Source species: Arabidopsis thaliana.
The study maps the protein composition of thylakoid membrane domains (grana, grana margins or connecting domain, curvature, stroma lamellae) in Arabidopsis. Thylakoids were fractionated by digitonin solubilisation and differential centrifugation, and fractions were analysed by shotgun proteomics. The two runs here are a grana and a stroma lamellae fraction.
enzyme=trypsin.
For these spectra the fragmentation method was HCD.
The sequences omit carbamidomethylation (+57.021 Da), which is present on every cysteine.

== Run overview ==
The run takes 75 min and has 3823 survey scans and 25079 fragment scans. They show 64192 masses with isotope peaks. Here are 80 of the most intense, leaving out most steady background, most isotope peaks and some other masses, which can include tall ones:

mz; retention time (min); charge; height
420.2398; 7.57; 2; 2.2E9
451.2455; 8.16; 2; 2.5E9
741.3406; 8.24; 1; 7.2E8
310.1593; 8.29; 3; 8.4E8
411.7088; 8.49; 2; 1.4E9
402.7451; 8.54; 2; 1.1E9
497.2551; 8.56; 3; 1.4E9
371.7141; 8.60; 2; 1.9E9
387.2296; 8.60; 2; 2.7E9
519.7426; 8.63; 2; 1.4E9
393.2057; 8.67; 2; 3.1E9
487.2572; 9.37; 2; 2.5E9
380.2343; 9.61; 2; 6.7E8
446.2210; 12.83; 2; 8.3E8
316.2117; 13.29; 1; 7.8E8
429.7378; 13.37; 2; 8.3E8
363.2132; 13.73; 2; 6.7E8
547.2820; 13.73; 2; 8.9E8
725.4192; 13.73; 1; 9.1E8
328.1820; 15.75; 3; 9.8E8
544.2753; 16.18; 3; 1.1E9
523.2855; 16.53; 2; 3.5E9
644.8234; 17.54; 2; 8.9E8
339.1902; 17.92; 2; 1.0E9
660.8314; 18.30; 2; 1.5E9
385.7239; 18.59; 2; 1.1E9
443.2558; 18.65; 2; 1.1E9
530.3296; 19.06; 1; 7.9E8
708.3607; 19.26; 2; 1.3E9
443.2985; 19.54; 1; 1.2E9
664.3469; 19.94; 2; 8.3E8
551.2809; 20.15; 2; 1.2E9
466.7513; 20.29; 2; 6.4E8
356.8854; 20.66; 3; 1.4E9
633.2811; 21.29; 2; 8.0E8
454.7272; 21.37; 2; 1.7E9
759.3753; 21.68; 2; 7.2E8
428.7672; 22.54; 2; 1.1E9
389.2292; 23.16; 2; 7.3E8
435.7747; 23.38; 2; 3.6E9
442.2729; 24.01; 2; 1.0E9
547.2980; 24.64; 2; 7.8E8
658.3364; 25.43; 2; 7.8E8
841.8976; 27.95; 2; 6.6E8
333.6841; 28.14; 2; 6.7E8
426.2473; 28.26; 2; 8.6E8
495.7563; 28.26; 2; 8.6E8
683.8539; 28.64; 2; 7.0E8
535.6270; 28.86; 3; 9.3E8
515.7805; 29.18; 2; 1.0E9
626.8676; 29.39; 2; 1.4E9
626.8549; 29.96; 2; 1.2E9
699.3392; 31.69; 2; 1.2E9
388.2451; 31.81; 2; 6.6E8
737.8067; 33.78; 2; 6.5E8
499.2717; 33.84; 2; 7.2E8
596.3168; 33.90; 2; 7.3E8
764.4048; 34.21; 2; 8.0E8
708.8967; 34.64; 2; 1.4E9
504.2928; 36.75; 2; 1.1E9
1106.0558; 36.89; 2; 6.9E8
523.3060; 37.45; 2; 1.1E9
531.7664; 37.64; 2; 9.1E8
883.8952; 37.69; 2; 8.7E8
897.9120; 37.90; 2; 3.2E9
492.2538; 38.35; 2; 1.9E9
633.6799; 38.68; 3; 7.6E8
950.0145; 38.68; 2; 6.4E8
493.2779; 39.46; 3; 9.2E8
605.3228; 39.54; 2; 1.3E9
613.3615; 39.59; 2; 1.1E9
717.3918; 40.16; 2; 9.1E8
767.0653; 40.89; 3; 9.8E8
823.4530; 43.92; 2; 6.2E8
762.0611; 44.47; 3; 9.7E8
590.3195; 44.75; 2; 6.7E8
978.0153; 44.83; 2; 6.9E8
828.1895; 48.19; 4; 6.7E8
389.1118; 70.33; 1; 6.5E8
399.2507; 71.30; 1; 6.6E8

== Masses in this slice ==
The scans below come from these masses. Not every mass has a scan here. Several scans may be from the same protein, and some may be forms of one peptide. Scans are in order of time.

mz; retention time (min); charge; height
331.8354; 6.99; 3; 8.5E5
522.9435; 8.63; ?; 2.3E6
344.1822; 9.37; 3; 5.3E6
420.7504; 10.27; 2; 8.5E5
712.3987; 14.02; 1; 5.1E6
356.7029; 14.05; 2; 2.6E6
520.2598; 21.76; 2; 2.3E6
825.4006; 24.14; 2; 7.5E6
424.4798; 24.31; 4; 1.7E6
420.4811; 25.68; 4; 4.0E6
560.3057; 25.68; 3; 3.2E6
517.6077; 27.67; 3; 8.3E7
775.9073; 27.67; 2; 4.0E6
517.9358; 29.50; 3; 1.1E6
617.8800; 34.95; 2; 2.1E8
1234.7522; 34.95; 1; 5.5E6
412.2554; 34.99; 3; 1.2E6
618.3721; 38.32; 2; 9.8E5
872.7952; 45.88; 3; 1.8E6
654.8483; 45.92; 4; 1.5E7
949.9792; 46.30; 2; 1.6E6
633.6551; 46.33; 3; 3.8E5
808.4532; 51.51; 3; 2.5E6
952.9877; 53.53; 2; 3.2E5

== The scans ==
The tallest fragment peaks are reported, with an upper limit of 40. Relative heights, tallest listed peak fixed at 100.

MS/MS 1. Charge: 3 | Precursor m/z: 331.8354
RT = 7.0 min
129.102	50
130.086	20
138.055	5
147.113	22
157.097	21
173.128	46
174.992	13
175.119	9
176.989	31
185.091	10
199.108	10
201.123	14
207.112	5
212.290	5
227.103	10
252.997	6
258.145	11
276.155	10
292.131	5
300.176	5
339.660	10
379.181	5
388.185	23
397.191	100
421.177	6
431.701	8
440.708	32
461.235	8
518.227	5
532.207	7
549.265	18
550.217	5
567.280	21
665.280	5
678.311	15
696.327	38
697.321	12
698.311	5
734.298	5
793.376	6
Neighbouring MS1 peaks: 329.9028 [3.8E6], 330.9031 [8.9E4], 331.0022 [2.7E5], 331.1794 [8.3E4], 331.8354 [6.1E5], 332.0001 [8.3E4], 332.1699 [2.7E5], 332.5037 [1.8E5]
Identified fragments:
mz,ion
129.102,y1-H2O
130.086,y1-NH3
147.113,y1
157.097,int(SP-CO)
173.128,a2
185.091,int(SP)
199.108,int(PE-CO)
201.123,b2
227.103,int(PE)
258.145,y2-H2O
276.155,y2
292.131,int(M(+31.99)K)
339.660,y5-H2O^2
388.185,y6-H2O^2
397.191,y6^2
421.177,int(EM(+31.99)K)
431.701,y7-H2O^2
440.708,y7^2
518.227,int(PEM(+31.99)K)
549.265,y4-H2O
550.217,int(EM(+31.99)KE)
567.280,y4
678.311,y5-H2O
696.327,y5
793.376,y6
Rank 1: ISPEM(+31.99)KEK, probable, 90%
Protein: Cytochrome f (petA, P56771)

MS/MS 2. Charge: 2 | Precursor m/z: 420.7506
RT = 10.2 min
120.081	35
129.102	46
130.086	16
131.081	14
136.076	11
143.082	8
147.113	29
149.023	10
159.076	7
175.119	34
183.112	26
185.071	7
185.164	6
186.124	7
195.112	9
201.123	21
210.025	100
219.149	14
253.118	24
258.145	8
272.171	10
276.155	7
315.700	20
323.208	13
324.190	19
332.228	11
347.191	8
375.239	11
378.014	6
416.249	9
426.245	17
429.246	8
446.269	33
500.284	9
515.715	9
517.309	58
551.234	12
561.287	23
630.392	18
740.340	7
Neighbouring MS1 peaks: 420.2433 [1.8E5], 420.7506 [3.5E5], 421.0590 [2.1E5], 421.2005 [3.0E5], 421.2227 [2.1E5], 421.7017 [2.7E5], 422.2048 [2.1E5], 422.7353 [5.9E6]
Identified fragments:
mz,ion
129.102,y1-H2O
130.086,y1-NH3
147.113,y1
183.112,a2
315.700,y6^2
324.190,b3
332.228,y3
429.246,y4-NH3
446.269,y4
500.284,y5-NH3
517.309,y5
630.392,y6
Rank 1: (-17.03)-QVLANGKK, secure, 99%
Protein: Cytochrome f (petA, P56771)

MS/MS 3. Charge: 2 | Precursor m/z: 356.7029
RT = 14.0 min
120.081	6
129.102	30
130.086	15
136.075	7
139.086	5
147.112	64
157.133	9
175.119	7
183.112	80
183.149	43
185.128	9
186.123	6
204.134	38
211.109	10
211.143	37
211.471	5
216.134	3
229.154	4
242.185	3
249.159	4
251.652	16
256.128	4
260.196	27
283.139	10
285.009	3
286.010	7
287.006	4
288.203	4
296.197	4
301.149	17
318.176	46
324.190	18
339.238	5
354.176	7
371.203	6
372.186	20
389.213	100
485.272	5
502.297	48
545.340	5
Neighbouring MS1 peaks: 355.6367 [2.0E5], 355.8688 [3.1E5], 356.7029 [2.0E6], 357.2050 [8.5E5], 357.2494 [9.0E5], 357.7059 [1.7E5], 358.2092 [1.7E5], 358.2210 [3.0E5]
Compared with scan 2, this peptide measures about 128.10 Da lighter. The peaks in common include scan 2's b3 and y1. Moved by the same mass, divided by the ion's charge: that scan's y3 to 204.134 (y2 here), y4 to 318.176 (y3 here), y5 to 389.213 (y4 here), y6 to 502.297 (y5 here), y6^2 to 251.652 (y5^2 here).
Identified fragments:
mz,ion
129.102,y1-H2O
130.086,y1-NH3
147.112,y1
157.133,int(LA-CO)
183.112,a2
185.128,int(LA)
186.123,y2-H2O
204.134,y2
211.109,b2
251.652,y5^2
296.197,a3
301.149,y3-NH3
318.176,y3
324.190,b3
371.203,y4-H2O
372.186,y4-NH3
389.213,y4
485.272,y5-NH3
502.297,y5
Rank 1: (-17.03)-QVLANGK, secure, 99%
Protein: Cytochrome f (petA, P56771)

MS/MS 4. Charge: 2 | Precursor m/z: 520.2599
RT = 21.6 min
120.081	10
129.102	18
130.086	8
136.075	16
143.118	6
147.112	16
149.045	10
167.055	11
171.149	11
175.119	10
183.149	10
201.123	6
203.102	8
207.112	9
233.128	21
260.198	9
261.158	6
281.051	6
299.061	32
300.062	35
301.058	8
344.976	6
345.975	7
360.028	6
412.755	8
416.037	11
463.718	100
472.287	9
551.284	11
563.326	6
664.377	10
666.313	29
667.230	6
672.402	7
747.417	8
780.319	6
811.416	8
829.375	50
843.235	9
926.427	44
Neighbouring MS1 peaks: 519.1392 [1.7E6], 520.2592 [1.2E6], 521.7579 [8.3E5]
Identified fragments:
mz,ion
129.102,y1-H2O
130.086,y1-NH3
136.075,Y immonium
147.112,y1
183.149,a2
260.198,y2
463.718,y7^2
551.284,y4
666.313,y5
780.319,b6
829.375,y6
926.427,y7
Rank 1: IPYDM(+31.99)QLK, probable, 90%
Protein: Cytochrome f (petA, P56771)

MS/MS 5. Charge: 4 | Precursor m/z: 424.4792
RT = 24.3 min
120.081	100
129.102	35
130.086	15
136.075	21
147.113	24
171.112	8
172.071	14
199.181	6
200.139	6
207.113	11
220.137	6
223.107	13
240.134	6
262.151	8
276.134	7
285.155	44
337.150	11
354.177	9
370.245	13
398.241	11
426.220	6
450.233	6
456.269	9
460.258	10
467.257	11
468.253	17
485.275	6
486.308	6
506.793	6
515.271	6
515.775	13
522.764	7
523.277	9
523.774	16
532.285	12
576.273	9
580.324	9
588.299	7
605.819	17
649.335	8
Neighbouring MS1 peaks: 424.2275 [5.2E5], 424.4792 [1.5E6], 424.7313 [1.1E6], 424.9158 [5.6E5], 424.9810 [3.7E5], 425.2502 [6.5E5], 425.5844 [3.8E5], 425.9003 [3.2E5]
Identified fragments:
mz,ion
120.081,F immonium
129.102,y1-H2O
130.086,y1-NH3
136.075,Y immonium
147.113,y1
171.112,b2
172.071,int(GN)
220.137,y5^3
276.134,int(FQ)
285.155,b3
370.245,a4
398.241,b4
467.257,b5-H2O
468.253,y7^2
485.275,b5
523.774,y8-NH3^2
532.285,y8^2
588.299,b10-H2O^2
605.819,y9^2
649.335,y10^2
Rank 1: IGNLSFQNYRP(+15.99)NKK, uncertain, 50%
Protein: Cytochrome f (petA, P56771), if the peptide is right

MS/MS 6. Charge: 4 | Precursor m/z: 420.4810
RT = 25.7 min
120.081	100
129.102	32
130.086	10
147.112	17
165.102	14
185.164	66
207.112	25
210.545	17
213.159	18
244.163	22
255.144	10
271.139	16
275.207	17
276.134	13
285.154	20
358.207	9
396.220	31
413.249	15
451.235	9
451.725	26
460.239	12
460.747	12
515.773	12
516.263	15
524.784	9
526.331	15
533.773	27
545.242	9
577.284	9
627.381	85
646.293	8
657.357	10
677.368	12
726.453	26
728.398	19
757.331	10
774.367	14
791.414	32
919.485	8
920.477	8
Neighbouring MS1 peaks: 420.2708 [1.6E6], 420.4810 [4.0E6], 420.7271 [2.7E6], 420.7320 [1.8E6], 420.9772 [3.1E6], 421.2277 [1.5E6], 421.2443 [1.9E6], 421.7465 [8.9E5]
Identified fragments:
mz,ion
120.081,F immonium
129.102,y1-H2O
130.086,y1-NH3
147.112,y1
285.154,int(IGN)
358.207,y3
396.220,b4-NH3
413.249,b4
451.725,y7-NH3^2
460.239,y7^2
526.331,b5
533.773,y8^2
577.284,y9^2
677.368,y5
791.414,y6
Rank 1: KIGNLSFQNYRPNK, secure, 99%
Protein: Cytochrome f (petA, P56771)

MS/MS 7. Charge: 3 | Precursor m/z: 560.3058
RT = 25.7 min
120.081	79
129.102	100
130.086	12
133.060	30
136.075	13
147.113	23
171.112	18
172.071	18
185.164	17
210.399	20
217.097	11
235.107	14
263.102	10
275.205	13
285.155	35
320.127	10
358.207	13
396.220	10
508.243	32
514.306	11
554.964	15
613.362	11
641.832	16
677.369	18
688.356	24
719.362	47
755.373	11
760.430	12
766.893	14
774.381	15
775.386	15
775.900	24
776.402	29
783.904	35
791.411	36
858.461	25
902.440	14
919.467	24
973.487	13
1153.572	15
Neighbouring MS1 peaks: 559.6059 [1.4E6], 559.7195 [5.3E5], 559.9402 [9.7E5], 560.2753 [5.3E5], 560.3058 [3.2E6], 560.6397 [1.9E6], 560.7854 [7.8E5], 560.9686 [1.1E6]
Same neutral mass as scan 6, at another charge and at about the same time. Recurring here: scan 6's y1, y3, y5 and y6.
Identified fragments:
mz,ion
120.081,F immonium
129.102,y1-H2O
130.086,y1-NH3
136.075,Y immonium
147.113,y1
171.112,int(IG)
172.071,int(GN)
217.097,int(SF-H2O)
235.107,int(SF)
285.155,int(IGN)
358.207,y3
396.220,b4-NH3
514.306,y4
613.362,b6
677.369,y5
719.362,y12^2
760.430,b7
766.893,b13^2
774.381,y6-NH3
775.900,y13^2
776.402,y13^2 iso1
791.411,y6
902.440,y7-NH3
919.467,y7
1153.572,y9
Rank 1: KIGNLSFQNYRPNK, secure, 99%
Protein: Cytochrome f (petA, P56771)

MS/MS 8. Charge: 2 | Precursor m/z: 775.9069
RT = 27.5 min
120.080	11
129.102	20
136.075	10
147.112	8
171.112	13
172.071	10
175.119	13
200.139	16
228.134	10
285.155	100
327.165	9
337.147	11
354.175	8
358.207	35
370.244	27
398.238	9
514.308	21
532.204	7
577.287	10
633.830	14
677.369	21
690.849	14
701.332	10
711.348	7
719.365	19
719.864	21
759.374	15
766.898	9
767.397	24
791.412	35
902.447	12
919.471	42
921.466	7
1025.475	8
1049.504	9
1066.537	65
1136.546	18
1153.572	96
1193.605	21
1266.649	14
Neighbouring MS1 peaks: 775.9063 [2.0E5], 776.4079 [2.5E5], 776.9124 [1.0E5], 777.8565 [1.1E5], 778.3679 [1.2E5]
Relative to scan 6, this peptide measures about 128.10 Da lighter. Shared peaks include that scan's y1, y3, y5, y6 and y9^2. Moved by the same mass: scan 6's b4 to 285.155 (b3 here), b5 to 398.238 (b4 here).
Identified fragments:
mz,ion
120.080,F immonium
129.102,y1-H2O
136.075,Y immonium
147.112,y1
171.112,b2
172.071,int(GN)
200.139,int(NL-CO)
228.134,int(NL)
285.155,b3
358.207,y3
370.244,a4
398.238,b4
514.308,y4
577.287,y9^2
633.830,y10^2
677.369,y5
690.849,y11^2
719.365,y12^2
719.864,y12^2 iso1
766.898,precursor-H2O^2
767.397,precursor-NH3^2
791.412,y6
902.447,y7-NH3
919.471,y7
1049.504,y8-NH3
1066.537,y8
1136.546,y9-NH3
1153.572,y9
1193.605,b10
1266.649,y10
Rank 1: IGNLSFQNYRPNK, secure, 99%
Protein: Cytochrome f (petA, P56771)

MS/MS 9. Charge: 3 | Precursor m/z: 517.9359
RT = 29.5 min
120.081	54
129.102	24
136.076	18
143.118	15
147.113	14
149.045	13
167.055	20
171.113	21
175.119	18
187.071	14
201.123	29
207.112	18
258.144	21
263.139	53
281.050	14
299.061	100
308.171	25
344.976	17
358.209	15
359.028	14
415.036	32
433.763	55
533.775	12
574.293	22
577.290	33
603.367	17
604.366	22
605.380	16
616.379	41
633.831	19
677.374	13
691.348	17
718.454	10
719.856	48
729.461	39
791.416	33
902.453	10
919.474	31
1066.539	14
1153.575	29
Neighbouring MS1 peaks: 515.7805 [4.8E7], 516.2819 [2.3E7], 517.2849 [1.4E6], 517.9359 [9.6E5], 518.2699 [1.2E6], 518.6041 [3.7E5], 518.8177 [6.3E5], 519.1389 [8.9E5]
Relative to scan 8, the neutral mass is about 0.99 Da heavier. The peaks in common include that scan's y3, y5, y6, y7, y8, y9, y9^2 and y10^2. Moved by the same mass, divided by the ion's charge: that scan's y11^2 to 691.348, y12^2 to 719.856.
Identified fragments:
mz,ion
120.081,F immonium
129.102,y1-H2O
136.076,Y immonium
143.118,a2
147.113,y1
171.113,b2
201.123,int(LS)
258.144,a3
358.209,y3
533.775,y8^2
577.290,y9^2
633.831,y10^2
677.374,y5
691.348,y11^2
719.856,y12^2
791.416,y6
902.453,y7-NH3
919.474,y7
1066.539,y8
1153.575,y9
Rank 1: IGN(+0.98)LSFQNYRPNK, secure, 99%
Protein: Cytochrome f (petA, P56771)

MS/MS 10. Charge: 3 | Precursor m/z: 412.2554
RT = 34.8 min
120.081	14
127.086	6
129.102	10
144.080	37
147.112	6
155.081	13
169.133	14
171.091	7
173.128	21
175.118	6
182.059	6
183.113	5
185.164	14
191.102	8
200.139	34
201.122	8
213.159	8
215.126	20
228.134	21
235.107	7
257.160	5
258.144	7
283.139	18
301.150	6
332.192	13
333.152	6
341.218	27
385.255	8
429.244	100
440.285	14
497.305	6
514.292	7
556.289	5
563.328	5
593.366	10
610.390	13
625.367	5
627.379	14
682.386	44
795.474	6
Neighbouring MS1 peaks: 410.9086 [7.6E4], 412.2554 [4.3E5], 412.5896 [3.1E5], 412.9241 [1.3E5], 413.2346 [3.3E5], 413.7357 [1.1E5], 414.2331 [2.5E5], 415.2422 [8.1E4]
Identified fragments:
mz,ion
127.086,int(GP-CO)
129.102,y1-H2O
147.112,y1
155.081,int(GP)
185.164,int(LV-CO)
200.139,a2
213.159,int(LV)
215.126,y4^2
228.134,b2
257.160,y2-H2O
258.144,y2-NH3
283.139,int(PGQ)
332.192,y3
341.218,b3
429.244,y4
440.285,b4
593.366,b6-NH3
610.390,b6
625.367,y6
682.386,y7
795.474,y8
Rank 1: NILVIGPVPGQK, secure, 99%
Protein: Cytochrome f (petA, P56771)

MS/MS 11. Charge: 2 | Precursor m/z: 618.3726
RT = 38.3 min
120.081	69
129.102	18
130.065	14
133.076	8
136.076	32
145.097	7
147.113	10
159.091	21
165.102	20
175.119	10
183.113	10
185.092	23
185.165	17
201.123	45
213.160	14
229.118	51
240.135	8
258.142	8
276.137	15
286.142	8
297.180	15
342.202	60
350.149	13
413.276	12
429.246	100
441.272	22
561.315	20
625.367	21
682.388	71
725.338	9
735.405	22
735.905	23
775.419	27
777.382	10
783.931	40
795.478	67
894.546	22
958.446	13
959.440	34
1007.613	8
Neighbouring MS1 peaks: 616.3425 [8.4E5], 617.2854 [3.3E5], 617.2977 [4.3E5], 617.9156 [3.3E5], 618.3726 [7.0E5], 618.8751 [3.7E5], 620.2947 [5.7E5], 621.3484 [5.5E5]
Against scan 10, this peptide measures about 0.99 Da heavier. Shared peaks include that scan's y1, y4, y6, y7 and y8. Shifted by that mass: that scan's b2 to 229.118, b3 to 342.202, b4 to 441.272.
Identified fragments:
mz,ion
129.102,y1-H2O
147.113,y1
185.165,int(LV-CO)
201.123,a2
213.160,int(LV)
229.118,b2
258.142,y2-NH3
342.202,b3
413.276,a4
429.246,y4
441.272,b4
625.367,y6
682.388,y7
795.478,y8
894.546,y9
Rank 1: N(+0.98)ILVIGPVPGQK, secure, 98%
Protein: Cytochrome f (petA, P56771)

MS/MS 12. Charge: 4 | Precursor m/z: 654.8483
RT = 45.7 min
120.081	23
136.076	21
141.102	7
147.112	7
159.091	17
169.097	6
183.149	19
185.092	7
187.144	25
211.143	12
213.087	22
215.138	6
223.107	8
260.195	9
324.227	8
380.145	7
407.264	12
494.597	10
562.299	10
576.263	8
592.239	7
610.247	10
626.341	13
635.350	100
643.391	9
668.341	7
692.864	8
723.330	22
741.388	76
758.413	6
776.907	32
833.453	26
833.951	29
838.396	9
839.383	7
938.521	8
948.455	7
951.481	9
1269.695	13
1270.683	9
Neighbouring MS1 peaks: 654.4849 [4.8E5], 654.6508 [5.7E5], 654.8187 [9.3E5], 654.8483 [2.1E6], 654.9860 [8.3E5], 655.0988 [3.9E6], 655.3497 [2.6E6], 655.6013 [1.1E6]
Identified fragments:
mz,ion
120.081,F immonium
136.076,Y immonium
141.102,int(AP-CO)
147.112,y1
169.097,int(AP)
183.149,int(PI-CO)
185.092,int(PD-CO)
211.143,int(PI)
213.087,int(PD)
215.138,y5^3
223.107,a2
260.195,y2
324.227,int(PIL)
380.145,b3
407.264,y3
494.597,y13^3
576.263,b5-H2O
626.341,y11-H2O^2
635.350,y11^2
643.391,y5
692.864,y12^2
723.330,b6-H2O
741.388,y13^2
758.413,y6
776.907,y14^2
833.453,y15^2
833.951,y15^2 iso1
838.396,b7
938.521,y17^2
951.481,b8
1269.695,y11
Rank 1: YSEITFPILAPDPATNKDVHFLK, secure, 99%
Protein: Cytochrome f (petA, P56771)

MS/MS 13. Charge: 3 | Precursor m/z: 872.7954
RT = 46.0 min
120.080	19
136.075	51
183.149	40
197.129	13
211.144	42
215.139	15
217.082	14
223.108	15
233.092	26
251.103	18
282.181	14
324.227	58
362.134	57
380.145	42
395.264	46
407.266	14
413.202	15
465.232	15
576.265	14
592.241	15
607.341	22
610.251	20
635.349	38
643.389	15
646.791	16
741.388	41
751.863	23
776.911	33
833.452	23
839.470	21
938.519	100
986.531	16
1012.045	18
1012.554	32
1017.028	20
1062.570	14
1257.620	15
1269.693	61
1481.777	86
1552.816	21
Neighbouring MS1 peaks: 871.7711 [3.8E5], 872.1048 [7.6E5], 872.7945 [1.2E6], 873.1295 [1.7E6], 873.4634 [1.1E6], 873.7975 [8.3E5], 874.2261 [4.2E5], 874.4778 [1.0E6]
The same neutral mass as scan 12, in a different charge state and at about the same time. Recurring here: that scan's y3, y5, y11, y11^2, y13^2, y14^2, y15^2 and y17^2.
Identified fragments:
mz,ion
120.080,F immonium
136.075,Y immonium
183.149,int(PI-CO)
197.129,int(IT-H2O)
211.144,int(PI)
215.139,int(IT)
217.082,int(SE)
223.108,a2
233.092,b2-H2O
251.103,b2
282.181,int(LAP)
324.227,int(PIL)
362.134,b3-H2O
380.145,b3
395.264,int(PILA)
407.266,y3
576.265,b5-H2O
607.341,int(PILAPD)
635.349,y11^2
643.389,y5
741.388,y13^2
776.911,y14^2
833.452,y15^2
938.519,y17^2
1012.045,y18^2
1012.554,y18^2 iso1
1062.570,y19^2
1269.693,y11
1481.777,y13
1552.816,y14
Rank 1: YSEITFPILAPDPATNKDVHFLK, secure, 99%
Protein: Cytochrome f (petA, P56771)

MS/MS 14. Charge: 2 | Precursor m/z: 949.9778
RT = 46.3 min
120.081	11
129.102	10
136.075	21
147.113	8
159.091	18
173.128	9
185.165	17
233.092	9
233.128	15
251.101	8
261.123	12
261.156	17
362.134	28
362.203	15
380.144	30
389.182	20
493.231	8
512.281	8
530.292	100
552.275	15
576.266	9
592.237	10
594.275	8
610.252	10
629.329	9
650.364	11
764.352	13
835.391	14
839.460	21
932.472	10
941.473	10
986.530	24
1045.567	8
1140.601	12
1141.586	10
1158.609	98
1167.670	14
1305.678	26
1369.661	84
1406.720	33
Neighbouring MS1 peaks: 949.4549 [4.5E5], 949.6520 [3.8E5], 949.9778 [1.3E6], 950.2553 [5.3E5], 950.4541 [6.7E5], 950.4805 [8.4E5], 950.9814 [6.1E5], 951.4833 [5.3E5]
Against scan 13, this peptide measures about 717.42 Da lighter. Shared peaks include that scan's b2 and b3. Shifted by that mass: that scan's y13 to 764.352 (y7 here), y14 to 835.391 (y8 here).
Identified fragments:
mz,ion
120.081,F immonium
129.102,y1-H2O
136.075,Y immonium
147.113,y1
233.092,b2-H2O
251.101,b2
261.156,y2
362.134,b3-H2O
362.203,y3
380.144,b3
493.231,b4
512.281,y5-H2O
530.292,y5
576.266,b5-H2O
594.275,b5
629.329,int(PILAPD(+21.98))
764.352,y7
835.391,y8
1140.601,y11-H2O
1141.586,y11-NH3
1158.609,y11
1305.678,y12
1369.661,b12
1406.720,y13
Rank 1: YSEITFPILAPDPATNK and a sodium ion in place of a proton (+21.982 Da), position not fixed by the fragments, probable, 90%
Protein: Cytochrome f (petA, P56771)

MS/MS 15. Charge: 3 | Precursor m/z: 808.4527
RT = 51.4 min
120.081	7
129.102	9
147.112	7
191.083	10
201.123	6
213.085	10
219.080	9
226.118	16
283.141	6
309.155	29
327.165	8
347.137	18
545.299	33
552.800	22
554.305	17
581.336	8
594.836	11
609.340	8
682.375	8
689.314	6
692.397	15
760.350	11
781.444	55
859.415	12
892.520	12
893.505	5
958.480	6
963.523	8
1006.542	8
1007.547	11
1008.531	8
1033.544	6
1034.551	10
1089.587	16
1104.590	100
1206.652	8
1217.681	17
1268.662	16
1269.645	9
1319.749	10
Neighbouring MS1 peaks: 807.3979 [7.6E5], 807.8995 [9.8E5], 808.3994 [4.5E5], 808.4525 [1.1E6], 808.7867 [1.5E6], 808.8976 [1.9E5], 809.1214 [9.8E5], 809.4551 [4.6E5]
Identified fragments:
mz,ion
120.081,F immonium
129.102,y1-H2O
147.112,y1
201.123,int(TV)
213.085,int(PD)
226.118,int(PQ)
309.155,int(PQT-H2O)
327.165,int(PQT)
545.299,b10-H2O^2
552.800,y10^2
554.305,b10^2
594.836,b11-H2O^2
609.340,y11^2
682.375,b6
689.314,int(PDTVFE)
692.397,y6
781.444,b7
892.520,y8
1007.547,y9
1089.587,b20^2
1104.590,y10
1217.681,y11
1319.749,b12
Rank 1: KPVDIEVPQTVLPDTVFEAVVK, secure, 99%
Protein: Cytochrome f (petA, P56771)

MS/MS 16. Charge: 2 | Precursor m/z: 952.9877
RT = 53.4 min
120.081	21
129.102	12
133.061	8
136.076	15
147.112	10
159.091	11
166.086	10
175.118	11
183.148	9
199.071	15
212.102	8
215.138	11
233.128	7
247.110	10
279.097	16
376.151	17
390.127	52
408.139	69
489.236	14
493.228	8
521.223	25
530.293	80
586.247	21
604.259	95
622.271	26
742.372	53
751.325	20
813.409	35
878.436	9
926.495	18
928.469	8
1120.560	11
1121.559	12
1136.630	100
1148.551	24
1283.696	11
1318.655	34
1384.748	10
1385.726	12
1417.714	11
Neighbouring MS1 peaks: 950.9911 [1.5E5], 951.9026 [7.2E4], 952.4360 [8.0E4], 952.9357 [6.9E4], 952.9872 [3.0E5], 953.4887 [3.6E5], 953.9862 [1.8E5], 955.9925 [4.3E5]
Identified fragments:
mz,ion
120.081,F immonium
129.102,y1-H2O
136.076,Y immonium
147.112,y1
215.138,int(IT)
279.097,b2
390.127,b3-H2O
408.139,b3
493.228,a4
521.223,b4
530.293,y5
604.259,b5-H2O
622.271,b5
742.372,y7
751.325,b6-H2O
813.409,y8
926.495,y9
1136.630,y11
1283.696,y12
1384.748,y13
Rank 1: (+27.99)-YSEITFPILAPDPATNK, uncertain, 55%; or YS(+27.99)EITFPILAPDPATNK, outside chance, 35%
Protein: Cytochrome f (petA, P56771)

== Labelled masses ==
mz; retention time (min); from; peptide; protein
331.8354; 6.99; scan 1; ISPEM(+31.99)KEK; petA
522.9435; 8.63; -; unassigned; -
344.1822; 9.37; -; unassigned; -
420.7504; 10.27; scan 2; (-17.03)-QVLANGKK; petA
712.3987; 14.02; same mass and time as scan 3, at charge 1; (-17.03)-QVLANGK; petA
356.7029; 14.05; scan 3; (-17.03)-QVLANGK; petA
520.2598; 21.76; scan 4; IPYDM(+31.99)QLK; petA
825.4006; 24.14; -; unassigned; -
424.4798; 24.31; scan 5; IGNLSFQNYRP(+15.99)NKK (uncertain); petA, if the peptide is right
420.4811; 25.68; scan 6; KIGNLSFQNYRPNK; petA
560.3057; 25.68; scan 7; KIGNLSFQNYRPNK; petA
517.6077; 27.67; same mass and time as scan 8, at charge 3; IGNLSFQNYRPNK; petA
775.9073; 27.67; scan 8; IGNLSFQNYRPNK; petA
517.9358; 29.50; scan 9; IGN(+0.98)LSFQNYRPNK; petA
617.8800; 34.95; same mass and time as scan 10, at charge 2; NILVIGPVPGQK; petA
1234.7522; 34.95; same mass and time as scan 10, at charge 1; NILVIGPVPGQK; petA
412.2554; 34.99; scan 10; NILVIGPVPGQK; petA
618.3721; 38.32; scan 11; N(+0.98)ILVIGPVPGQK; petA
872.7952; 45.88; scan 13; YSEITFPILAPDPATNKDVHFLK; petA
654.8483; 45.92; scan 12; YSEITFPILAPDPATNKDVHFLK; petA
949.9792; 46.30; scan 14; YSEITFPILAPDPATNK + a sodium ion in place of a proton (+21.982 Da) (site open); petA
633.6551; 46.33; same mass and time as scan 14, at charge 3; YSEITFPILAPDPATNK and a sodium ion in place of a proton (+21.982 Da), position not fixed by the fragments; petA
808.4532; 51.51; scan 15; KPVDIEVPQTVLPDTVFEAVVK; petA
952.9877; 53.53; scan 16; (+27.99)-YSEITFPILAPDPATNK (site uncertain); petA

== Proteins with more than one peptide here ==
- Scans 1, 2, 3, 4, 6, 7, 8, 9, 10, 11, 12, 13, 14, 15 and 16: 10 peptides of Cytochrome f (petA, P56771). These scans cover residues 64-101, 124-144 and 146-180 of its 320 residues. Scan 5 may belong here too.